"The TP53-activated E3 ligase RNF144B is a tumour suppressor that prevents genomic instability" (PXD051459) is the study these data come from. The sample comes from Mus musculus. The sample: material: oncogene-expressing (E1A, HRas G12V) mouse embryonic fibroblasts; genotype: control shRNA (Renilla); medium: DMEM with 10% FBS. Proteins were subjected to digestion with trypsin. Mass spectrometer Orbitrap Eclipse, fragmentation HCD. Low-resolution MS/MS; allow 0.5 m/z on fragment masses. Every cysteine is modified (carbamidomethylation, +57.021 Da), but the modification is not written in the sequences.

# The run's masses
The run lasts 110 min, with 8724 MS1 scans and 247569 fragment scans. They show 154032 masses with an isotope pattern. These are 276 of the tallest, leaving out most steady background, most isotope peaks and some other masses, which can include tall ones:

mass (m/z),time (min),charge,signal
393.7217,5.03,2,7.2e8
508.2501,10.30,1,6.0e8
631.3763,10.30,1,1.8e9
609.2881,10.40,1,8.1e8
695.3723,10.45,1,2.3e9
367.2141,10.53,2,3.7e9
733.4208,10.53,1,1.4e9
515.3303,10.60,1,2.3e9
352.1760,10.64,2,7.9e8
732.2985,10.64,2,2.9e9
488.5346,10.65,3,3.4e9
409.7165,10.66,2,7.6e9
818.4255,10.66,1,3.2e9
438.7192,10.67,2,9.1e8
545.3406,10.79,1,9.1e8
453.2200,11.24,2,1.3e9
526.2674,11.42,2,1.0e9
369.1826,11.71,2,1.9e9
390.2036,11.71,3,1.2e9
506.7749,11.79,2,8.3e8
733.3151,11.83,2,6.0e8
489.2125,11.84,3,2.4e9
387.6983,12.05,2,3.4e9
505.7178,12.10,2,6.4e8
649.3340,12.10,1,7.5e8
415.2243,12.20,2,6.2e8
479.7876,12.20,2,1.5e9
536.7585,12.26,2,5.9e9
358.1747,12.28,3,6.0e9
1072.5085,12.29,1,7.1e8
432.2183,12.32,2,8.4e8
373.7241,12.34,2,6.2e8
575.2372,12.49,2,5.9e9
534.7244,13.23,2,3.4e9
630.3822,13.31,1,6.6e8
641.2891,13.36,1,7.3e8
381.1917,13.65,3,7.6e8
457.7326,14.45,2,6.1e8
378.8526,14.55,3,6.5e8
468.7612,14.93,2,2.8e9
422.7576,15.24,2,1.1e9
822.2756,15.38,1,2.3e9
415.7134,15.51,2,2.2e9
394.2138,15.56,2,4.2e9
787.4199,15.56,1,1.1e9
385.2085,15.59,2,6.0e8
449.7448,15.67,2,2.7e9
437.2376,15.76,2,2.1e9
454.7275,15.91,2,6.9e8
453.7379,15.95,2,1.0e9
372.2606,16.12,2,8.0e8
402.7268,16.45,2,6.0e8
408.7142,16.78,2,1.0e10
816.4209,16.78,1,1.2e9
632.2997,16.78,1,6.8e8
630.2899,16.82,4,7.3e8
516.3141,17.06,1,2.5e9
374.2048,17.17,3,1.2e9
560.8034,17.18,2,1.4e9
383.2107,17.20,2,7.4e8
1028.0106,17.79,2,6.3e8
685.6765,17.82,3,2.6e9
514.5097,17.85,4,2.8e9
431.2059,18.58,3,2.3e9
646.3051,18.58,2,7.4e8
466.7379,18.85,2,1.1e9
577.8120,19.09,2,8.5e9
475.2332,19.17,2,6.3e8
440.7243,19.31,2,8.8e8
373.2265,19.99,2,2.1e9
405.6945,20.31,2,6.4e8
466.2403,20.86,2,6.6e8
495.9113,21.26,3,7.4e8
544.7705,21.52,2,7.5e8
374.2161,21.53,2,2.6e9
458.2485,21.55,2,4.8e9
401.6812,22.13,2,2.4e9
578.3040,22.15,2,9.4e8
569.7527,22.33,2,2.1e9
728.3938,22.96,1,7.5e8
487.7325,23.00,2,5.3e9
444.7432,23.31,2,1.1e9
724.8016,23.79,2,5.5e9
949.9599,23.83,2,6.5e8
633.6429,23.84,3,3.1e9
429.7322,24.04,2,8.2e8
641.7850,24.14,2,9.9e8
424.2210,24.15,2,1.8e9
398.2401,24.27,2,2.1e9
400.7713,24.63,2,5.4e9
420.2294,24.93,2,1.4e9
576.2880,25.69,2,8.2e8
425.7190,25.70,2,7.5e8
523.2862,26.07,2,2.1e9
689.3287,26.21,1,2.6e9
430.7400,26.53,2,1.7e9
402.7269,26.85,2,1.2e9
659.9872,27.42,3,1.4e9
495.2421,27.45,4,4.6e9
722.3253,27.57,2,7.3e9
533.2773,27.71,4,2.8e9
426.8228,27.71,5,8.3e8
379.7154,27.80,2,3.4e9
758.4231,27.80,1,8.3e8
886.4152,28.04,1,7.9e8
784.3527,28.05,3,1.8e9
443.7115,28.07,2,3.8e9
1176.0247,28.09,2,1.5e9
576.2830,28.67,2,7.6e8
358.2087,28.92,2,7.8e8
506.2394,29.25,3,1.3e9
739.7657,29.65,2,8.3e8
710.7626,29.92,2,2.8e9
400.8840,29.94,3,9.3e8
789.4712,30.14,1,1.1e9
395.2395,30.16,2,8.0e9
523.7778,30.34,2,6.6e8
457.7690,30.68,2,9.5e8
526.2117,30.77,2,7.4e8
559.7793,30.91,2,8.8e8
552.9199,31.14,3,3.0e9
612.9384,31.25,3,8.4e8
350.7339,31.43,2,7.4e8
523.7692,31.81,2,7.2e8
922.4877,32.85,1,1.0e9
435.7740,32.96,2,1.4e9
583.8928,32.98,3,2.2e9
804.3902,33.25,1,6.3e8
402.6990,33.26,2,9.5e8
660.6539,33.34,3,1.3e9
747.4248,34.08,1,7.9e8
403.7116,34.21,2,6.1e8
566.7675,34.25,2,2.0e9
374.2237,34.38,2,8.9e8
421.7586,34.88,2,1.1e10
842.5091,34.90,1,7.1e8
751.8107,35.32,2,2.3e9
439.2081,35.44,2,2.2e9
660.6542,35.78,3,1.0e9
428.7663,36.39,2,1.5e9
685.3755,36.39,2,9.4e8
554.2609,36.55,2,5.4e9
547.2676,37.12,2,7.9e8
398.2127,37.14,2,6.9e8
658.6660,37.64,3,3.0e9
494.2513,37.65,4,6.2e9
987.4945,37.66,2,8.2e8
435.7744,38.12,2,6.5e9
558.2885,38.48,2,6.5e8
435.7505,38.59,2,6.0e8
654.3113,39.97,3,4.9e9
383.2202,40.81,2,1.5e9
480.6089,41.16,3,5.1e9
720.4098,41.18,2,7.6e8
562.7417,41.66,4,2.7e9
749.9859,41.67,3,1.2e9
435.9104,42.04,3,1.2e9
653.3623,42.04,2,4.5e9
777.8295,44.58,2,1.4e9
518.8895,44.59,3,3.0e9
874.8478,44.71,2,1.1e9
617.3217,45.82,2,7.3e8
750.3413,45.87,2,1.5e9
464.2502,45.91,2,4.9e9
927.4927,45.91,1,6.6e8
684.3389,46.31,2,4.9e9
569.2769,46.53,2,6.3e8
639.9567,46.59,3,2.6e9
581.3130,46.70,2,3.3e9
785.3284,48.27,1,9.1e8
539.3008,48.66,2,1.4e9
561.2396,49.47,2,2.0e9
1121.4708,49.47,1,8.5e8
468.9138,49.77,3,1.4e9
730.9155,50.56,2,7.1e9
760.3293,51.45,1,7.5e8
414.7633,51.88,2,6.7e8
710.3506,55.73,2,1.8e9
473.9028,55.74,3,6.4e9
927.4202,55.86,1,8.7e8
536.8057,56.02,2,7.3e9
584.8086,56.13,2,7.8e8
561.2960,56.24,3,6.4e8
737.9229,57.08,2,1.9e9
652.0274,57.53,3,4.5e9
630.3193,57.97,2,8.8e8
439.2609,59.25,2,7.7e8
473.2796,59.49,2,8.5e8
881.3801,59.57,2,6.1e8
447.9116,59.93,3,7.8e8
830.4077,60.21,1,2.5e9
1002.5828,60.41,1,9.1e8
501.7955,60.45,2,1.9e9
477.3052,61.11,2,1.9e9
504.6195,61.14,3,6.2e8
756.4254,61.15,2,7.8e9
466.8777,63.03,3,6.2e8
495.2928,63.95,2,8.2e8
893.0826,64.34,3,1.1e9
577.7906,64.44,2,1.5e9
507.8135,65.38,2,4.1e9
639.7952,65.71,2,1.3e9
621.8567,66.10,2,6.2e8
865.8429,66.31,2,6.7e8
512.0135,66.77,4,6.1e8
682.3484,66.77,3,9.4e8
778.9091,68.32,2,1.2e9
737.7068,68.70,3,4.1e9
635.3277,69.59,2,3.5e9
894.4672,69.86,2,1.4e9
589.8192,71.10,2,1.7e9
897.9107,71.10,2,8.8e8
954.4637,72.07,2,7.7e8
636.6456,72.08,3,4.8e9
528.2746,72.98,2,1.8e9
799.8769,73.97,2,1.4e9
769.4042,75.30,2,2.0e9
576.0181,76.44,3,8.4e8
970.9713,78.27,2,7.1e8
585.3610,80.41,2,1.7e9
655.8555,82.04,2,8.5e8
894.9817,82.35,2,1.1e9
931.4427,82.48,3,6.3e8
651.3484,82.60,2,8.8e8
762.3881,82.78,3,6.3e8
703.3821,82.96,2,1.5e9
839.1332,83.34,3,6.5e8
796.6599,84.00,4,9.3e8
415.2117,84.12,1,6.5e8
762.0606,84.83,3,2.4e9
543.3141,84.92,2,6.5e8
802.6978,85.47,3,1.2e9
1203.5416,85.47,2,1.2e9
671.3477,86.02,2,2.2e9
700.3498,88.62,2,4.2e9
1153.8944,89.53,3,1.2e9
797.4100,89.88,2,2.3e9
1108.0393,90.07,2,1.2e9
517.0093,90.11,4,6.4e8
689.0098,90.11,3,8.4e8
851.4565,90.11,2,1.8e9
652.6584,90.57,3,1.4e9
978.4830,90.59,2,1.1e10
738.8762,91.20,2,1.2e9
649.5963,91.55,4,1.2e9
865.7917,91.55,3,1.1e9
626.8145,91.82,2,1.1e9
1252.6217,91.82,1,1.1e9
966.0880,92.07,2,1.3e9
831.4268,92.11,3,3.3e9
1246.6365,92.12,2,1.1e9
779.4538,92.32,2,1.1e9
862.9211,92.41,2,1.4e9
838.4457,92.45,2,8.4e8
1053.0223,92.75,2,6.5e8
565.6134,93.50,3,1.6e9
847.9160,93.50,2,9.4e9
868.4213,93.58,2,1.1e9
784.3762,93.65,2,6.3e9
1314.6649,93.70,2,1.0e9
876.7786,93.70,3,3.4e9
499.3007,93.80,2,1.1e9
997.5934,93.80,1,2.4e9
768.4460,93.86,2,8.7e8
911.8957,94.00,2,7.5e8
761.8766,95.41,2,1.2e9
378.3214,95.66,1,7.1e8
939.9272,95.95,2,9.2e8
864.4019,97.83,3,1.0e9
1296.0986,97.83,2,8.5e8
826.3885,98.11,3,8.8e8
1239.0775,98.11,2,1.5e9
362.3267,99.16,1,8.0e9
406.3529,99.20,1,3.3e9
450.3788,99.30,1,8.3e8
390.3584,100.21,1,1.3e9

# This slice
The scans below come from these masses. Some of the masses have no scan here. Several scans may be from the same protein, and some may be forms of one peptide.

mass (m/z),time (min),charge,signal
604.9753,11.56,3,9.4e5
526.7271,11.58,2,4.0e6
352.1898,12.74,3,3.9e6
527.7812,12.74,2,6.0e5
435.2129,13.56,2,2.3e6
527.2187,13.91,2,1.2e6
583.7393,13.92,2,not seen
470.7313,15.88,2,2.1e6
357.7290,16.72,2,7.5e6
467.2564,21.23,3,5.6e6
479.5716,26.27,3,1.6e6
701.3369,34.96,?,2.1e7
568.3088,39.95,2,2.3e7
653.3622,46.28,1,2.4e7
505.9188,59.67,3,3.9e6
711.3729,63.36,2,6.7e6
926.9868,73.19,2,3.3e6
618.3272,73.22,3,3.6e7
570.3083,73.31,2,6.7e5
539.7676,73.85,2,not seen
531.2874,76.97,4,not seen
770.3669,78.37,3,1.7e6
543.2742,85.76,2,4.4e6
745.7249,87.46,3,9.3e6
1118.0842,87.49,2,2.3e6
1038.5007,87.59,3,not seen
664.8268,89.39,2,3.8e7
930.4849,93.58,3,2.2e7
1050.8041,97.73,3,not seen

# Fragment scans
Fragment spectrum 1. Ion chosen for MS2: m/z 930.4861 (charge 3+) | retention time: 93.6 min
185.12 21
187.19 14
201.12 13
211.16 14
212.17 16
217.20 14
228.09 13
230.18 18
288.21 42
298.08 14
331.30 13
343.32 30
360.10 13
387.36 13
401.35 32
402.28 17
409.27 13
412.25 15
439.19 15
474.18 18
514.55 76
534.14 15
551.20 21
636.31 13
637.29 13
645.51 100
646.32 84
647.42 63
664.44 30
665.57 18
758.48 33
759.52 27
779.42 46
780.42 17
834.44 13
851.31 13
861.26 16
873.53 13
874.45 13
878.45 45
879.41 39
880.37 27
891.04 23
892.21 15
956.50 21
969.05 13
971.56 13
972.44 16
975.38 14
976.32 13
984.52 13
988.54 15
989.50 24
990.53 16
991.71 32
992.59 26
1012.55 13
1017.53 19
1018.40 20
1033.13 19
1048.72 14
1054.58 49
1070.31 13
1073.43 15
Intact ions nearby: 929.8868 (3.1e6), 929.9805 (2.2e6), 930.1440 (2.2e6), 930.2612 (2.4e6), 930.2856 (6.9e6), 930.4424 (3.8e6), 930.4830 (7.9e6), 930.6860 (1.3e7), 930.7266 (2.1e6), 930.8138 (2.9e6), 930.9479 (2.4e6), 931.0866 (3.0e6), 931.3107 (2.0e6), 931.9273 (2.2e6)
Likeliest peptide: ALLAPLASHEAGEAEPGSQERCLLLR isolated at M+1 (weak)
Ion assignments:
185.12	b2
288.21	y2
298.08	b3
401.35	y3
514.55	y4
779.42	b16++
851.31	b18++
874.45	b9
1070.31	y19++

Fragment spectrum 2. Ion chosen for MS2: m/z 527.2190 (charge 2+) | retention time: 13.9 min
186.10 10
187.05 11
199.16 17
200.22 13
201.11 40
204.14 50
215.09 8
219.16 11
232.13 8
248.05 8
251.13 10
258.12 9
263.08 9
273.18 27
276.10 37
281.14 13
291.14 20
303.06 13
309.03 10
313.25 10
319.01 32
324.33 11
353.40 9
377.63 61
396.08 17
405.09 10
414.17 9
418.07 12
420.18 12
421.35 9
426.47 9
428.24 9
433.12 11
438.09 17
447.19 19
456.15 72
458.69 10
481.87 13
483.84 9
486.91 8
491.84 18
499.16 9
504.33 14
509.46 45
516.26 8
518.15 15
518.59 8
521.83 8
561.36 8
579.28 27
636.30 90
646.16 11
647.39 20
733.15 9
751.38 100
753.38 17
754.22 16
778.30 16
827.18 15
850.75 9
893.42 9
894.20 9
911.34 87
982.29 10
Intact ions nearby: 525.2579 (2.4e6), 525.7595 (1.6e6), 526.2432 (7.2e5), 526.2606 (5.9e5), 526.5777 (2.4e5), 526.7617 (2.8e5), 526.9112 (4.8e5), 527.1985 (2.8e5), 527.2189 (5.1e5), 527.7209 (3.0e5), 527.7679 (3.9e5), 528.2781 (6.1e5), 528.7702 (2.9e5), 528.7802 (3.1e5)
Likeliest peptide: AACN(+0.98)GPYDGK (very strong)
Ion assignments:
186.10	y2-H2O
204.14	y2
303.06	b3
319.01	y3 or y6++
418.07	b4
447.19	a5 or y8-H2O++
456.15	y8++
491.84	y9++
518.15	prec-H2O++
579.28	y5
636.30	y6
751.38	y7
911.34	y8
982.29	y9

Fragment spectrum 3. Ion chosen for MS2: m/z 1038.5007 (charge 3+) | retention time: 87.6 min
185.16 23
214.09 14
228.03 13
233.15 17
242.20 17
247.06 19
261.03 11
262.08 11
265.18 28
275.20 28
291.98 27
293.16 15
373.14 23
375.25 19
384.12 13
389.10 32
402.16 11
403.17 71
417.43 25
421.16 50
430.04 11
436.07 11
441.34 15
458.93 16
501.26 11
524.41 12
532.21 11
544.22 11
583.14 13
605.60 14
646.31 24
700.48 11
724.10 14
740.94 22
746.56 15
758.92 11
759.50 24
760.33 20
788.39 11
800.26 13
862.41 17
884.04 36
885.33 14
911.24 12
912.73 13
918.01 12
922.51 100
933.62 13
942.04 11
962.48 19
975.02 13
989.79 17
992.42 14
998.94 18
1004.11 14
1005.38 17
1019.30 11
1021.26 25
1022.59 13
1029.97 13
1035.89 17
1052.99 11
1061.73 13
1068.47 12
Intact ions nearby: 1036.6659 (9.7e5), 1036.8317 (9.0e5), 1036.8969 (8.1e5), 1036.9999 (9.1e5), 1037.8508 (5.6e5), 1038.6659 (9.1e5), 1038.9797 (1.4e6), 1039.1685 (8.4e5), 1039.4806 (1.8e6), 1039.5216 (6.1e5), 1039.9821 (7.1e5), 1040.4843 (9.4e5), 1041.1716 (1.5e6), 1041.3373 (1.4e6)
Likeliest peptide: no reliable match

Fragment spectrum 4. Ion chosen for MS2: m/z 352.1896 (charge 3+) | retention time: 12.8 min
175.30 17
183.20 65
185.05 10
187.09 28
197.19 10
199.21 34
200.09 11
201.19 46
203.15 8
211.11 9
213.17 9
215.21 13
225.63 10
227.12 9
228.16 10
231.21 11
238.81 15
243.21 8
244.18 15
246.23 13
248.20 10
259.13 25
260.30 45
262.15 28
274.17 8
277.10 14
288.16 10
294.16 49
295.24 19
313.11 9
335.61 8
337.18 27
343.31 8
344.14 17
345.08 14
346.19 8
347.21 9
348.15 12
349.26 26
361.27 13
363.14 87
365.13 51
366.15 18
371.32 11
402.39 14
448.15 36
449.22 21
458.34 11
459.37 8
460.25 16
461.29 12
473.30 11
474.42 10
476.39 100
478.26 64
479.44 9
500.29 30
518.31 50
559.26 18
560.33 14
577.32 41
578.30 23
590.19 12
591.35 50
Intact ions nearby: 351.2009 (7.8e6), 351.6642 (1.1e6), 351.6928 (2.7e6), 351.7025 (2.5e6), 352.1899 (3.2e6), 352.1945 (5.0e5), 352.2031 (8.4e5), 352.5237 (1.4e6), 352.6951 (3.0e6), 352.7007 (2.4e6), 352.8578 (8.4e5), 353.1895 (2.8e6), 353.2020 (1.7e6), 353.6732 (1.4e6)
Likeliest peptide: RHALESWR (very strong)
Ion assignments:
183.20	b3++
203.15	b5+++
294.16	b2
361.27	y2
365.13	b3
366.15	b3 M+1
448.15	y3
478.26	b4
479.44	b4 M+1
577.32	y4

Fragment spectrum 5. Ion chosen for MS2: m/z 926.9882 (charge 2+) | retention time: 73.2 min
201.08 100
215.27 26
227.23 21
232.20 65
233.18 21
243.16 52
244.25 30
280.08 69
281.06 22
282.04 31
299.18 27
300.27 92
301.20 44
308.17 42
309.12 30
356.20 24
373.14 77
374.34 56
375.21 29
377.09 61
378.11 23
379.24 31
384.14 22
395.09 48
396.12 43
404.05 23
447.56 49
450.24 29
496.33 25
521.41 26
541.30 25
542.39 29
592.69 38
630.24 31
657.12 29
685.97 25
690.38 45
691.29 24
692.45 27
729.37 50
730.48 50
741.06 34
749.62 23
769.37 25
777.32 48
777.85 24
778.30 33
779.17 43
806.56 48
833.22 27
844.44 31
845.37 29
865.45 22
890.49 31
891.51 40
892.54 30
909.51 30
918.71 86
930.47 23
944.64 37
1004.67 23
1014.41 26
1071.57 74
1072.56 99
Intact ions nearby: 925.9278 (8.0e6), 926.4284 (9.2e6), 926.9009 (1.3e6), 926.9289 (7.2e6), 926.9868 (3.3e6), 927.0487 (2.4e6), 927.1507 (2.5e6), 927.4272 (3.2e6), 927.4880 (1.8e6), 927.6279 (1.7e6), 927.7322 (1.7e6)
Likeliest peptide: LELQGIQGAVDHAAAFGR (very strong)
Ion assignments:
215.27	a2
232.20	y2
243.16	b2
356.20	b3
379.24	y3
450.24	y4
521.41	y5
541.30	b5
657.12	y13++
729.37	y7
749.62	y15++
844.44	y8
1014.41	y10
1071.57	y11

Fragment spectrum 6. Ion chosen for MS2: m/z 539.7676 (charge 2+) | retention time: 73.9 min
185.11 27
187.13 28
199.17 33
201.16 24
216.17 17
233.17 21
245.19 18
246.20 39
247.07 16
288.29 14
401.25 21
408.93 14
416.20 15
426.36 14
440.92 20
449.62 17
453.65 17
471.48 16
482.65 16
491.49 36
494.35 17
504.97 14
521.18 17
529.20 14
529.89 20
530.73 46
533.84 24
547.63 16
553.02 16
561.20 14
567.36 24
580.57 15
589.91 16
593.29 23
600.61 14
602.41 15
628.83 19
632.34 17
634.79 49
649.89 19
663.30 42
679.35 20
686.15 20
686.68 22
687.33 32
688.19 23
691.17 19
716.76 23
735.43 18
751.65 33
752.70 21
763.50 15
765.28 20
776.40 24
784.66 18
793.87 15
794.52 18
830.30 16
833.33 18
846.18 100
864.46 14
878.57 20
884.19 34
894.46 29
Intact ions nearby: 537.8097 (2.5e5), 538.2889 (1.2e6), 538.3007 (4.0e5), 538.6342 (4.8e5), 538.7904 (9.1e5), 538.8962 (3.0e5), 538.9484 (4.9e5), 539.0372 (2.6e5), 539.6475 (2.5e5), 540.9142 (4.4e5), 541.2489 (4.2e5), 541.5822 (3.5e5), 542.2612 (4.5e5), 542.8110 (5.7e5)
Likeliest peptide: SGTGIAAMSGAR (strong)
Ion assignments:
246.20	y2
416.20	b5
521.18	y5
530.73	prec-H2O++
663.30	y7
776.40	y8 or b9
833.33	b10 or y9

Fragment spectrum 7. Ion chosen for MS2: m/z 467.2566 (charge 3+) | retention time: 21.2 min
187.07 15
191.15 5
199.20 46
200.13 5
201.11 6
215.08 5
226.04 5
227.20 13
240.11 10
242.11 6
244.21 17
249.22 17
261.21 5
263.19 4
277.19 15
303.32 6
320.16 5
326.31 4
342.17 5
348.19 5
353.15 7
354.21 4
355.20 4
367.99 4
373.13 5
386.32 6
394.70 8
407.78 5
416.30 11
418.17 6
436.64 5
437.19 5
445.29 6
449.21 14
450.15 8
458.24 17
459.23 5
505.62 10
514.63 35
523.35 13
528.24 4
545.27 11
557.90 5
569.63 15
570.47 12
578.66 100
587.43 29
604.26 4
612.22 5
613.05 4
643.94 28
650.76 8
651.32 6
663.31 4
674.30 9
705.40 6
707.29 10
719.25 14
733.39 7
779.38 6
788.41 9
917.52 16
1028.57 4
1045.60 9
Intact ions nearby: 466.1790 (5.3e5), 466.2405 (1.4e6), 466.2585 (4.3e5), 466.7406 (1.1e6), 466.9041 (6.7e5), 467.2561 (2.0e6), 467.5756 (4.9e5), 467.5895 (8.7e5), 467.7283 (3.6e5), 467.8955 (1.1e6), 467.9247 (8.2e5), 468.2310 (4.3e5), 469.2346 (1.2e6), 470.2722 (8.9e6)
Likeliest peptide: LLQQENEELRK (very strong)
Ion assignments:
199.20	a2
227.20	b2
303.32	y2
394.70	y6++
416.30	y3
523.35	y8++
545.27	y4
587.43	y9++
643.94	y10++
674.30	y5
788.41	y6
917.52	y7
1045.60	y8

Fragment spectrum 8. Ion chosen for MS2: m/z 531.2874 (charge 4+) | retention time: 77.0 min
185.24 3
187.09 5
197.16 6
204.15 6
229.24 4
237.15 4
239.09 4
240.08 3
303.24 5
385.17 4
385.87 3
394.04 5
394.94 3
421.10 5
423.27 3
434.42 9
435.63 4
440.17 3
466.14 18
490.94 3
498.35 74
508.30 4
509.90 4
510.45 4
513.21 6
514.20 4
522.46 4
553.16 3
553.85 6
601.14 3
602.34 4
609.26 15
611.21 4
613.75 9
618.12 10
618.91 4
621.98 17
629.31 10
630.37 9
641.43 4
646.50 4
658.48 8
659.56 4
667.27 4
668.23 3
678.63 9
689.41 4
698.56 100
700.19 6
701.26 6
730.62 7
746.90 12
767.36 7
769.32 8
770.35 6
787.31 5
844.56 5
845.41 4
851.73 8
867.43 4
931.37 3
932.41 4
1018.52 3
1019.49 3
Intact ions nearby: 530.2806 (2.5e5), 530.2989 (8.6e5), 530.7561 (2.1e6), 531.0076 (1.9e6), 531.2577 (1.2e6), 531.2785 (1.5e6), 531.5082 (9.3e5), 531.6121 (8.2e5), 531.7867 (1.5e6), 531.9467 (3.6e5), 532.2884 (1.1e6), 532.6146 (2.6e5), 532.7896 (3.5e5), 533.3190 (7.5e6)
Likeliest peptide: ALVHSMQIDFIHQLVQSR (very strong)
Ion assignments:
185.24	b2
434.42	y7++
498.35	b9++
508.30	b5
602.34	y5
613.75	y15+++
621.98	y10++
678.63	y11++
767.36	b7
851.73	y14++

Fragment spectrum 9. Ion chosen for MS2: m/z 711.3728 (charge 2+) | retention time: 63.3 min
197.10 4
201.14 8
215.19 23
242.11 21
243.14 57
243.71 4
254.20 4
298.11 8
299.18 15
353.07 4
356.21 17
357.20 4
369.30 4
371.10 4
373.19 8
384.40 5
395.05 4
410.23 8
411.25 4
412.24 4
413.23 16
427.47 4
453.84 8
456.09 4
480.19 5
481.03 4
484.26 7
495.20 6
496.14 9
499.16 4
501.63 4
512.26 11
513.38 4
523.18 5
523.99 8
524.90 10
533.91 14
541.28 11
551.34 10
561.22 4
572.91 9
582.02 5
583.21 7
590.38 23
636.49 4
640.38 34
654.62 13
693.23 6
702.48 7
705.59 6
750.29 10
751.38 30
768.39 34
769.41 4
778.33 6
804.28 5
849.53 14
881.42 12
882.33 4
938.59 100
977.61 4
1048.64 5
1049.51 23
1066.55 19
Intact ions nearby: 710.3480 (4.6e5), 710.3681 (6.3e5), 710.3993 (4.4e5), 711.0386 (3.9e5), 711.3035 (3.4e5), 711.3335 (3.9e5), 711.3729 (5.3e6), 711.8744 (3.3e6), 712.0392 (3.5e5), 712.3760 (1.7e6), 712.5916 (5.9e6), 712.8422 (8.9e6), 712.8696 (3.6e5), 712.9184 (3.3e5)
Compared with scan 5, this peptide measures about 431.23 Da lighter. Recurring here: that scan's b2, b3 and b5. Shifted by that mass, divided by the ion's charge: that scan's y7 to 298.11 (y3 here), y8 to 413.23 (y4 here), y10 to 583.21 (y6 here), y11 to 640.38 (y7 here), y15++ to 533.91 (y11++ here).
Likeliest peptide: LELQGIQGAVDHAA (very strong)
Ion assignments:
215.19	a2
243.14	b2
298.11	y3
356.21	b3
357.20	b3 M+1
413.23	y4
484.26	b4
495.20	y5-NH3
512.26	y5
524.90	y11-H2O++
533.91	y11++
541.28	b5
583.21	y6
590.38	y12++
636.49	b6-H2O
640.38	y7
702.48	prec-H2O++
750.29	y8-H2O
751.38	y8-NH3
768.39	y8
769.41	y8 M+1
881.42	y9
882.33	y9 M+1
938.59	y10
1049.51	y11-NH3
1066.55	y11

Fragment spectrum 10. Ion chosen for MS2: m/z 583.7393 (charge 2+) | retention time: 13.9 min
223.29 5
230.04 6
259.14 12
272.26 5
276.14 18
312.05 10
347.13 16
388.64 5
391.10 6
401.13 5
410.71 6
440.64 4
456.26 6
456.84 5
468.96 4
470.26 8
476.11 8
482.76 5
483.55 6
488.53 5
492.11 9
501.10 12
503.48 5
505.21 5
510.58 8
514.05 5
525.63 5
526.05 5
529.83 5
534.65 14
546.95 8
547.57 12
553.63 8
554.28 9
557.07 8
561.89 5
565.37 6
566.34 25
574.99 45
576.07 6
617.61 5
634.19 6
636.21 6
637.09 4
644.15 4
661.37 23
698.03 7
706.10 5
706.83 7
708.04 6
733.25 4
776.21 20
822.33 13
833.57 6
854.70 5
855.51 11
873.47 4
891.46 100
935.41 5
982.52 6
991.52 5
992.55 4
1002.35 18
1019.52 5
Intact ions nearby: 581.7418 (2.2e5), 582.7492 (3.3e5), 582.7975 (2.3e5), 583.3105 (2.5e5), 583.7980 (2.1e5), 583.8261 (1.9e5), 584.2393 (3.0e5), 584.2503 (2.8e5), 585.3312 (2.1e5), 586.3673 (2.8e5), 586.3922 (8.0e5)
Likeliest peptide: FQDN(+0.98)NAEGDR (strong) / FQDNN(+0.98)AEGDR (very weak)
Ion assignments under the best match:
259.14	b2-NH3
276.14	b2
347.13	y3
391.10	b3
476.11	y4
574.99	prec-H2O++
661.37	y6
776.21	y7
891.46	y8
1002.35	y9-NH3
1019.52	y9

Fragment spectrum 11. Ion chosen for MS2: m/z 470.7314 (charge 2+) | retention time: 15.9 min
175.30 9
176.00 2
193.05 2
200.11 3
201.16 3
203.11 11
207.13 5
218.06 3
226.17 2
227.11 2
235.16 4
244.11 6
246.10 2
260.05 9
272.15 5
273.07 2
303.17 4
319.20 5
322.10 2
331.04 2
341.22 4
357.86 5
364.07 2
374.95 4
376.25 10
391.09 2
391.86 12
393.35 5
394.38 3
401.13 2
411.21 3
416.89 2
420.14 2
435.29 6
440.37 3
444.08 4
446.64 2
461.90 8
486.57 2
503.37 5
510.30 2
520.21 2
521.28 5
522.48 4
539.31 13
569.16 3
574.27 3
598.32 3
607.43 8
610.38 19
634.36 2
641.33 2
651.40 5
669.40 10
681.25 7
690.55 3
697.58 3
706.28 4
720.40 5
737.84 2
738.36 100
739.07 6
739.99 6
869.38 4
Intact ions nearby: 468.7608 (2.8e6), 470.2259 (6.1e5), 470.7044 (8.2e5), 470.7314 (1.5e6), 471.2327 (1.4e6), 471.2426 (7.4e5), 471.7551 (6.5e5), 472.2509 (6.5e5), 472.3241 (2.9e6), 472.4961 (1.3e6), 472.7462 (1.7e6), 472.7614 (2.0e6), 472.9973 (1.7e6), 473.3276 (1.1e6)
Likeliest peptide: AMGAAYGTAK (very strong)
Ion assignments:
175.30	a2
200.11	y2-H2O
203.11	b2
218.06	y2
260.05	b3
303.17	a4
319.20	y3
376.25	y4
521.28	y5-H2O
539.31	y5
610.38	y6
720.40	y8-H2O
738.36	y8
869.38	y9

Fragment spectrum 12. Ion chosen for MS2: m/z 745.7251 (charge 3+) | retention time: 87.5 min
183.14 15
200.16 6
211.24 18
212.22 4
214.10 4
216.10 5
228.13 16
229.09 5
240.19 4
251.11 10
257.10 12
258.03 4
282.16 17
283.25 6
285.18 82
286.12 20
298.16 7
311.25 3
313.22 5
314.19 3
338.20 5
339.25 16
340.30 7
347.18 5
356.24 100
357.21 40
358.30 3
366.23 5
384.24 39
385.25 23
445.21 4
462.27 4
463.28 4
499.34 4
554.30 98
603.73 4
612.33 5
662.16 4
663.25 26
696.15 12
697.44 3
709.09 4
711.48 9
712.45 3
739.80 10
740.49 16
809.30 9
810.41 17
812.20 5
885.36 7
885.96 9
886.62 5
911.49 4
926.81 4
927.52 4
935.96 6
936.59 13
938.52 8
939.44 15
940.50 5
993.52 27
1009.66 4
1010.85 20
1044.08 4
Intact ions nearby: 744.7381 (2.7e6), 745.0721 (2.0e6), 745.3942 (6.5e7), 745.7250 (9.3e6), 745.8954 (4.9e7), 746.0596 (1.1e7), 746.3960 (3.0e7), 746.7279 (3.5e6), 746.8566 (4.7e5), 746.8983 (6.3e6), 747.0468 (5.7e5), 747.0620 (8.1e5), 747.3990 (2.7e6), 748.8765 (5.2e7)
Likeliest peptide: KGDVVIVLTGWRPGSGFTNTM (very strong)
Ion assignments:
251.11	y2
356.24	b7++
499.34	b5
612.33	b6
663.25	b12++
696.15	b20+++
711.48	b7 or b13++
885.96	b17++
911.49	y9
993.52	b19++

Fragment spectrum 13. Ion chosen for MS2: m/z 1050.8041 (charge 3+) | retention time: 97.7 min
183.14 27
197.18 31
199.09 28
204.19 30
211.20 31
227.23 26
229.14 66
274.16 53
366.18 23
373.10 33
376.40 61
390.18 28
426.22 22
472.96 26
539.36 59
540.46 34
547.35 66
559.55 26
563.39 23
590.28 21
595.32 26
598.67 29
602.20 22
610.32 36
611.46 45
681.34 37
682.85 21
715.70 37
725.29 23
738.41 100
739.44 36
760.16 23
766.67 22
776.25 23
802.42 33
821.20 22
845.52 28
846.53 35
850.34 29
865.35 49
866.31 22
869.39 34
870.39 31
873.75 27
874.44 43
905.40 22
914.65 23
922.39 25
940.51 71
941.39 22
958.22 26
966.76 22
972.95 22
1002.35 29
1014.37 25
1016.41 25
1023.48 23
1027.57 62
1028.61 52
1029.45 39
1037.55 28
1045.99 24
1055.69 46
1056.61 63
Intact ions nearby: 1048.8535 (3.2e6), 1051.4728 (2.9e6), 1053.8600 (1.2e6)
Against scan 11, this peptide measures about 2209.94 Da heavier. The peaks in common include that scan's y4, y5, y6, y8 and y9.
Likeliest peptide: NNPEYSSFFGVMGASSAMVFSAMGAAYGTAK (strong)
Ion assignments:
229.14	b2
376.40	y4
539.36	y5
590.28	a5
610.32	y6
681.34	y7
738.41	y8
739.44	y8 M+1
869.39	y9
922.39	b8-NH3
940.51	y10
941.39	y10 M+1
1027.57	y11

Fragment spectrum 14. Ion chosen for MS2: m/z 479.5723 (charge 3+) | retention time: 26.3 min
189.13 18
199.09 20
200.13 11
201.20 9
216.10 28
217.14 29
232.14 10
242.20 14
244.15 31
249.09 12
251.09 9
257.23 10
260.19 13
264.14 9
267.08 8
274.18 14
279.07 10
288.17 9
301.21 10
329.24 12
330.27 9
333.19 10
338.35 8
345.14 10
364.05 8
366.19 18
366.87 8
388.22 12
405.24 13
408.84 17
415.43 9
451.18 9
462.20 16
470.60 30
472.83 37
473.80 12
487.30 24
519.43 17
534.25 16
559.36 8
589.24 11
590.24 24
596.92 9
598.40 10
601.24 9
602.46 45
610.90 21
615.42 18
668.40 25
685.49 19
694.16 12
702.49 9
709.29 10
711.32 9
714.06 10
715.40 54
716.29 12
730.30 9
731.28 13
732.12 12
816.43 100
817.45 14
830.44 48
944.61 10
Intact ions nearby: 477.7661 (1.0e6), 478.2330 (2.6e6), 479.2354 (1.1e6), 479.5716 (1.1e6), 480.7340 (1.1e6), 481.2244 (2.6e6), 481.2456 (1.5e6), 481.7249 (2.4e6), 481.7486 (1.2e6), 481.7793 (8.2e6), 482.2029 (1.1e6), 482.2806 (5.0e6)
Likeliest peptide: TDYLKPEAGETGR (very strong)
Ion assignments:
189.13	a2
199.09	b2-H2O
217.14	b2
232.14	y2
333.19	y3
408.84	y8++
462.20	y4
472.83	y9++
519.43	y5
590.24	y6
610.90	y11++
668.40	y12++
816.43	y8
817.45	y8 M+1
944.61	y9

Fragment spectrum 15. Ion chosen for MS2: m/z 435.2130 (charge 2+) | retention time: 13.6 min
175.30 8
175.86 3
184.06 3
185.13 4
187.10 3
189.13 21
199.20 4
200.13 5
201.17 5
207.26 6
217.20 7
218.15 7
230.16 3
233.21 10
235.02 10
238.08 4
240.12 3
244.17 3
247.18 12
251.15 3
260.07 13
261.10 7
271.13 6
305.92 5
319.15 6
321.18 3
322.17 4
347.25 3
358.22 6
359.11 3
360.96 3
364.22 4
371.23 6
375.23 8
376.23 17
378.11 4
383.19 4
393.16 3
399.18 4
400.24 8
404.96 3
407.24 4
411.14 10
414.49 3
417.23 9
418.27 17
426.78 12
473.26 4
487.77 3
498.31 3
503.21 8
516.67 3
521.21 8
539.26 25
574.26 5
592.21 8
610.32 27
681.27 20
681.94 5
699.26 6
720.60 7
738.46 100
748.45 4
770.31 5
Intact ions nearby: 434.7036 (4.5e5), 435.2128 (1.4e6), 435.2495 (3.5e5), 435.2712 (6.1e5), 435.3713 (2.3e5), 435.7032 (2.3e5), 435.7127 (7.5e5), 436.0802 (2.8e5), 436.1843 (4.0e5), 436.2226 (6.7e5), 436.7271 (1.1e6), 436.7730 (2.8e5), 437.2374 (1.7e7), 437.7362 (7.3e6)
Compared with scan 11, this peptide measures about 71.04 Da lighter. The peaks in common include scan 11's y2, y3, y4, y5, y6 and y8. Shifted by that mass: scan 11's b3 to 189.13 (b2 here).
Likeliest peptide: MGAAYGTAK (very strong)
Ion assignments:
189.13	b2
200.13	y2-H2O
218.15	y2
260.07	b3
319.15	y3
358.22	y4-H2O
376.23	y4
539.26	y5
592.21	y6-H2O
610.32	y6
681.27	y7
738.46	y8

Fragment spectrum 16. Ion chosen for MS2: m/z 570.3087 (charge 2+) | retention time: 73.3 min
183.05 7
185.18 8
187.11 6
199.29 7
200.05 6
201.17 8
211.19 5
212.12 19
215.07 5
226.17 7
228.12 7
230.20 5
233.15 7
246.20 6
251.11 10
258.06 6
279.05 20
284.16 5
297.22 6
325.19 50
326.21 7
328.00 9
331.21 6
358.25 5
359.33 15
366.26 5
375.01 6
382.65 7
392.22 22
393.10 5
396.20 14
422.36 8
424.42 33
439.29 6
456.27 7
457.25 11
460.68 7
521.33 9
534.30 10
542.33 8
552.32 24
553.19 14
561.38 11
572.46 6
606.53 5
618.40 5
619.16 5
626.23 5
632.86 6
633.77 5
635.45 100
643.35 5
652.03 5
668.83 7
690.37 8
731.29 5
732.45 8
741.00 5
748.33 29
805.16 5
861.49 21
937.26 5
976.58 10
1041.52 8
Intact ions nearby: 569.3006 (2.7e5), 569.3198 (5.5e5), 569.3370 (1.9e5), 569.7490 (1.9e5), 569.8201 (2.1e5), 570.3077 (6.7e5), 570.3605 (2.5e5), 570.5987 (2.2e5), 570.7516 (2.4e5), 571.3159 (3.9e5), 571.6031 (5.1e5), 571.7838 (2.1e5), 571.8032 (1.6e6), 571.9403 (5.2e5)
Likeliest peptide: YDILPYSIR (very strong)
Ion assignments:
251.11	a2
279.05	b2
358.25	y3-NH3
392.22	b3
393.10	b3 M+1
521.33	y4-NH3
561.38	prec-H2O++
618.40	y5-NH3
635.45	y5
748.33	y6 or b6-NH3
861.49	y7
976.58	y8

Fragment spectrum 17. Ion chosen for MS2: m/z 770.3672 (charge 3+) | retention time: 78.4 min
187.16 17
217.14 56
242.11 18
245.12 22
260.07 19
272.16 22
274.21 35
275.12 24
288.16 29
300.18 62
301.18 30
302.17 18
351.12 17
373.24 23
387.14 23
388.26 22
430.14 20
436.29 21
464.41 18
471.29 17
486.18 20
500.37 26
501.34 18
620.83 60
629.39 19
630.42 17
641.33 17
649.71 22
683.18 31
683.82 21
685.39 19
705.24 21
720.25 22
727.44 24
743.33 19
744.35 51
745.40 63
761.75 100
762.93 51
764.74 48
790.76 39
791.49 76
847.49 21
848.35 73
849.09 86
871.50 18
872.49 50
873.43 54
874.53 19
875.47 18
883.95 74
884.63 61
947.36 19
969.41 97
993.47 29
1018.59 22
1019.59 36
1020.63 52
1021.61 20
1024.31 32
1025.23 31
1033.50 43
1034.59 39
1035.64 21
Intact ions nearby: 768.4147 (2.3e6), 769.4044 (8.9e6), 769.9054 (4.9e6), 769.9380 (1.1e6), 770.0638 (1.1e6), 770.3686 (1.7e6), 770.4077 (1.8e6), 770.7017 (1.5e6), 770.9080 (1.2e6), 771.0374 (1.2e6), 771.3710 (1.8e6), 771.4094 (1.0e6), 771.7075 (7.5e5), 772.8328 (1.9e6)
Likeliest peptide: MLQGLAN(+0.98)GPQCAHYCFSLLK (moderate) / MLQGLANGPQ(+0.98)CAHYCFSLLK (very weak)
Ion assignments under the best match:
187.16	y3++ or b3++
217.14	a2
242.11	y2-H2O
245.12	b2
260.07	y2
373.24	y3 or b3
430.14	b4
649.71	y10++
764.74	prec-H2O+++
790.76	y13++
848.35	y14++
883.95	y15++
969.41	y17++ or b17++
993.47	b10-H2O

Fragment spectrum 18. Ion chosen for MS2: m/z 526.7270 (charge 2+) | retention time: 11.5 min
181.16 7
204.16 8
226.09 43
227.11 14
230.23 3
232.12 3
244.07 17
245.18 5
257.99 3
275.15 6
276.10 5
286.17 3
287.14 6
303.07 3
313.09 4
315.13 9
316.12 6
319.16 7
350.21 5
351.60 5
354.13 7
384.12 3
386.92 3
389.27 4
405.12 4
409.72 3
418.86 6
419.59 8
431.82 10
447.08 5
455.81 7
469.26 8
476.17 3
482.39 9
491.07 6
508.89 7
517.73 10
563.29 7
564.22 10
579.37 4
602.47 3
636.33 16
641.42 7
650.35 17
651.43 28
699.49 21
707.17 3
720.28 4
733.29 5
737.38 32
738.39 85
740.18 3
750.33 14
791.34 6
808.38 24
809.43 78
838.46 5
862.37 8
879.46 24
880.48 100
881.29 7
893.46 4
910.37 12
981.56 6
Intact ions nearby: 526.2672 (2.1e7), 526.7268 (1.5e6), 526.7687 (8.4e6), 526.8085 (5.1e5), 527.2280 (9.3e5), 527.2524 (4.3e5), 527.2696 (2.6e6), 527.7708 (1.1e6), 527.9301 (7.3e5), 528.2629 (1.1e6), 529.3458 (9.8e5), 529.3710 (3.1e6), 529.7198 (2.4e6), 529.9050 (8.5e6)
Against scan 2, the neutral mass is about 0.98 Da lighter. Recurring here: that scan's b3, y2, y5, y6 and y8++.
Likeliest peptide: AACNGPYDGK (strong)
Ion assignments:
204.16	y2
275.15	a3
303.07	b3
319.16	y3
389.27	a4
455.81	y8++
482.39	y4 or y9-H2O++
517.73	prec-H2O++
579.37	y5
636.33	y6
733.29	y7-NH3
750.33	y7
893.46	y8-NH3
910.37	y8
981.56	y9

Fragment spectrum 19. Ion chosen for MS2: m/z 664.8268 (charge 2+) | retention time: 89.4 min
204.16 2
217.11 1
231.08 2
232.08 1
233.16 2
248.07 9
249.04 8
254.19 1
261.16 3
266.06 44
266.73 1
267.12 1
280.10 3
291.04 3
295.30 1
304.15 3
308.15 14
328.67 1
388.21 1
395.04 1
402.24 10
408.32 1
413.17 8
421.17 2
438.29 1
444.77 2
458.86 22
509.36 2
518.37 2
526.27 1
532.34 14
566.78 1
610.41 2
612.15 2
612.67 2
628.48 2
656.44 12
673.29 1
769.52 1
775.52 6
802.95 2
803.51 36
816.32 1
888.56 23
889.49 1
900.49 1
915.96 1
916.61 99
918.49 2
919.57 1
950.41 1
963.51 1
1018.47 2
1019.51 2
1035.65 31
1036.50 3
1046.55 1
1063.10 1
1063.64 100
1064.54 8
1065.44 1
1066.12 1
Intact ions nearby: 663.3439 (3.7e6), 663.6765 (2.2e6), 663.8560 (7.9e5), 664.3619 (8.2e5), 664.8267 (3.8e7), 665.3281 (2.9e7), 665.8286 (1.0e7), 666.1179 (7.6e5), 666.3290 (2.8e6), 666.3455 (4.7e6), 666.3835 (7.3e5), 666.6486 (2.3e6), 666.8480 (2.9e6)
Likeliest peptide: RPPSAFFLFCS (very strong)
Ion assignments:
248.07	y2-H2O
266.06	y2
402.24	b7++
413.17	y3
421.17	b4-NH3
458.86	b8++
509.36	b5
532.34	b9++
628.48	a6
656.44	b6
775.52	a7
803.51	b7
888.56	a8
916.61	b8
1035.65	a9
1063.64	b9
1064.54	b9 M+1

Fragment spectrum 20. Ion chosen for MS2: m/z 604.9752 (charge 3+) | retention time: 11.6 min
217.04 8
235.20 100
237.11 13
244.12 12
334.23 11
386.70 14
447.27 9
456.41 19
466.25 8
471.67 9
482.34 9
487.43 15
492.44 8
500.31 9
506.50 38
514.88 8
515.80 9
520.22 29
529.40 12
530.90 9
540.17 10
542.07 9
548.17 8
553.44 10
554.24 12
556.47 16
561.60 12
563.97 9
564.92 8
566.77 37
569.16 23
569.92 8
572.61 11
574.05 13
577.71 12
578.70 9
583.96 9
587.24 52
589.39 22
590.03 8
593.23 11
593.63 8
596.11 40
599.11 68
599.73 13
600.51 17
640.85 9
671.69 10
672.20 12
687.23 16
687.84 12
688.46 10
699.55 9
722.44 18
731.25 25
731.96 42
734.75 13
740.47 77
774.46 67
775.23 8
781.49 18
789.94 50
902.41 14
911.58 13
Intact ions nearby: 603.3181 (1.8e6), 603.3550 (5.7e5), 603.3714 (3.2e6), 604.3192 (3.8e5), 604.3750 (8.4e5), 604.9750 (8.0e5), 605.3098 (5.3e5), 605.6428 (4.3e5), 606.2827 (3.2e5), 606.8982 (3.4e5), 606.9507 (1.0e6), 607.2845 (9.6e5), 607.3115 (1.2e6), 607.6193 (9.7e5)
Likeliest peptide: PHVHTESNHSSIAIQR (very strong)
Ion assignments:
217.04	b2-H2O
235.20	b2
334.23	b3
456.41	y8++
487.43	y4
520.22	b9++
563.97	b10++
599.11	prec-H2O+++
600.51	y5
672.20	y12++
699.55	b13++
740.47	y13++
774.46	y7
789.94	y14++
902.41	b8
911.58	y8

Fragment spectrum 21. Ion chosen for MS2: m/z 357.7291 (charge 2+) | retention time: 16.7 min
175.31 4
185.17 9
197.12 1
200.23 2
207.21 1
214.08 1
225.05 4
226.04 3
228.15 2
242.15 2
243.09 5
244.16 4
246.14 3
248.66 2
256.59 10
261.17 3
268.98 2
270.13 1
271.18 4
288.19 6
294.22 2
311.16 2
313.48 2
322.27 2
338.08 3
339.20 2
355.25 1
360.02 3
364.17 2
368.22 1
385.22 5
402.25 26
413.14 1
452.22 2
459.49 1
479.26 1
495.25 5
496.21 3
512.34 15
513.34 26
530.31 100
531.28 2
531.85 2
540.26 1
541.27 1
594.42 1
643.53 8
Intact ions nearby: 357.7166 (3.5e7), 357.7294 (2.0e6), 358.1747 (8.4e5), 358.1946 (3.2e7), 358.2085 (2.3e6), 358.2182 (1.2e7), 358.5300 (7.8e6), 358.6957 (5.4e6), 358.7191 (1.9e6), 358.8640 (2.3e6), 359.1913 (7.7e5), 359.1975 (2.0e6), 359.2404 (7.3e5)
Likeliest peptide: AIAVVNK (very strong)
Ion assignments:
185.17	b2
243.09	y2-H2O
261.17	y2
322.27	y6++
512.34	y5-H2O
513.34	y5-NH3
530.31	y5
531.28	y5 M+1
643.53	y6

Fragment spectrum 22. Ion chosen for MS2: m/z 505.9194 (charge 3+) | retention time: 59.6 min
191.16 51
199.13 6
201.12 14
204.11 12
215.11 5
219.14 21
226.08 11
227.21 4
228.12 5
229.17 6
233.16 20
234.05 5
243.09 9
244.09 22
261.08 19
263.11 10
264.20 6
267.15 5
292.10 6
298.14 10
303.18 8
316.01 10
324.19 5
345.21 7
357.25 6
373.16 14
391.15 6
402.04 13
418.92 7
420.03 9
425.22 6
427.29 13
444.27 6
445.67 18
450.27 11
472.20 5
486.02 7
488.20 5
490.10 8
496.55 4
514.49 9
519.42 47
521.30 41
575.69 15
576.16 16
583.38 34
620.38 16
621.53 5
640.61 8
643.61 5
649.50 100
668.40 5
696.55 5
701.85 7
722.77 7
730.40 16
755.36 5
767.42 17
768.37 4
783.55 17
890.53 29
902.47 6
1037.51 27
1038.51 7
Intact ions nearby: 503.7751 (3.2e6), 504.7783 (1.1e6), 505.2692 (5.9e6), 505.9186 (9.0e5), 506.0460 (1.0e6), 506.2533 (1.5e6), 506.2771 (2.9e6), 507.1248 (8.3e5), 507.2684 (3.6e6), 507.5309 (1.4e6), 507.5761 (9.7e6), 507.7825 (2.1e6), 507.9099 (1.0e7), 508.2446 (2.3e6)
Likeliest peptide: AFFLFCSENRPK (very strong)
Ion assignments:
191.16	a2
201.12	b2-H2O
219.14	b2
226.08	y2-H2O
244.09	y2
445.67	y7++
519.42	y8++
576.16	y9++
649.50	y10++
730.40	y6
890.53	y7
1037.51	y8
1038.51	y8 M+1

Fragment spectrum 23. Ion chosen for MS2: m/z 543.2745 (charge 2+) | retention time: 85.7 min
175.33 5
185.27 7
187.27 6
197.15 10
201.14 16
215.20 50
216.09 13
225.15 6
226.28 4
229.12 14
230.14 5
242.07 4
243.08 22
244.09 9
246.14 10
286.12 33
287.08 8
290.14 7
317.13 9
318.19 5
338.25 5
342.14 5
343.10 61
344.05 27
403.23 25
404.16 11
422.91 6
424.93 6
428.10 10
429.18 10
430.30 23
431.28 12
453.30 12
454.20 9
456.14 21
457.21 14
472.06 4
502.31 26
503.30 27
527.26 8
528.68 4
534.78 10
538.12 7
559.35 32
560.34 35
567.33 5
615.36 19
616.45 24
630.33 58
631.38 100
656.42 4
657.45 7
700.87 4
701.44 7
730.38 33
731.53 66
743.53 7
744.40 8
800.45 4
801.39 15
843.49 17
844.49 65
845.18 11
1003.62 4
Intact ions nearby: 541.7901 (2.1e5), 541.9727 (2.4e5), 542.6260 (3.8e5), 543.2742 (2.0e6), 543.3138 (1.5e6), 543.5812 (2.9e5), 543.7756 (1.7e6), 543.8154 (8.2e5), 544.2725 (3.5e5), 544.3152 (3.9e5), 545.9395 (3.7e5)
Likeliest peptide: no confident match

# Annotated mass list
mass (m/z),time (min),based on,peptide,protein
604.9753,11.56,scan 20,PHVHTESNHSSIAIQR,Afdn
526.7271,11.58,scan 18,AACNGPYDGK,Glod4
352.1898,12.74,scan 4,RHALESWR,Nup205
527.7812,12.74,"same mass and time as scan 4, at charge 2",RHALESWR,Nup205
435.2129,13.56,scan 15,MGAAYGTAK,Atp6v0c
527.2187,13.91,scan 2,AACN(+0.98)GPYDGK,Glod4
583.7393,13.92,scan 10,FQDN(+0.98)NAEGDR (site uncertain),Nup205
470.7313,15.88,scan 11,AMGAAYGTAK,Atp6v0c
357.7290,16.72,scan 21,AIAVVNK,Afdn
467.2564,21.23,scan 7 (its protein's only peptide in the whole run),LLQQENEELRK,Tjap1 (rests on one peptide)
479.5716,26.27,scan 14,TDYLKPEAGETGR,Jmjd1c
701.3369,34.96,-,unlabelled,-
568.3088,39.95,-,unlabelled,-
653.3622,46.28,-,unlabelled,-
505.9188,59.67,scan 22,AFFLFCSENRPK,Hmgb2
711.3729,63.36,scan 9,LELQGIQGAVDHAA,Glod4
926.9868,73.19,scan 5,LELQGIQGAVDHAAAFGR,Glod4
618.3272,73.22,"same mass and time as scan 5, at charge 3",LELQGIQGAVDHAAAFGR,Glod4
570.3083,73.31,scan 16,YDILPYSIR,Ireb2
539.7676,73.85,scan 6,SGTGIAAMSGAR,a variant or close relative of Atp6v0c
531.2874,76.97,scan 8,ALVHSMQIDFIHQLVQSR,Med14
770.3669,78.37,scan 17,MLQGLAN(+0.98)GPQCAHYCFSLLK (site uncertain),Nup205
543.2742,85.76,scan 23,unlabelled,-
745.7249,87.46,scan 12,KGDVVIVLTGWRPGSGFTNTM,Pkm
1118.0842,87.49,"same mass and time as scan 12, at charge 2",KGDVVIVLTGWRPGSGFTNTM,Pkm
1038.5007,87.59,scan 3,unlabelled,-
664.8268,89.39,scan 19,RPPSAFFLFCS,Hmgb2 (or a close relative)
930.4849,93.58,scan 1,ALLAPLASHEAGEAEPGSQERCLLLR isolated at M+1 (only a guess),"Klc2, if the peptide is right"
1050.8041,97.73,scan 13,NNPEYSSFFGVMGASSAMVFSAMGAAYGTAK,Atp6v0c

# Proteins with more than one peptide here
- Scans 2, 5, 9 and 18: 3 peptides of Glyoxalase domain-containing protein 4 (Glod4, Q9CPV4). These scans cover residues 43-52 and 184-201 of its 298 residues.
- Scans 4, 10 and 17: 3 peptides of Nucleoporin 205 (Nup205, B9EJ54). These scans cover residues 516-535, 1280-1287 and 1733-1742 of its 2008 residues.
- Scans 6, 11, 13 and 15: 4 peptides of V-type proton ATPase 16 kDa proteolipid subunit c (Atp6v0c, P63082) or of its close relatives.
- Scans 19 and 22: 2 peptides of High mobility group protein B2 (Hmgb2, P30681). These scans cover residues 97-112 of its 210 residues. 1 of the peptides could also come from a close relative.
- Scans 20 and 21: 2 peptides of Afadin (Afdn, Q9QZQ1). These scans cover residues 663-669 and 1256-1271 of its 1820 residues.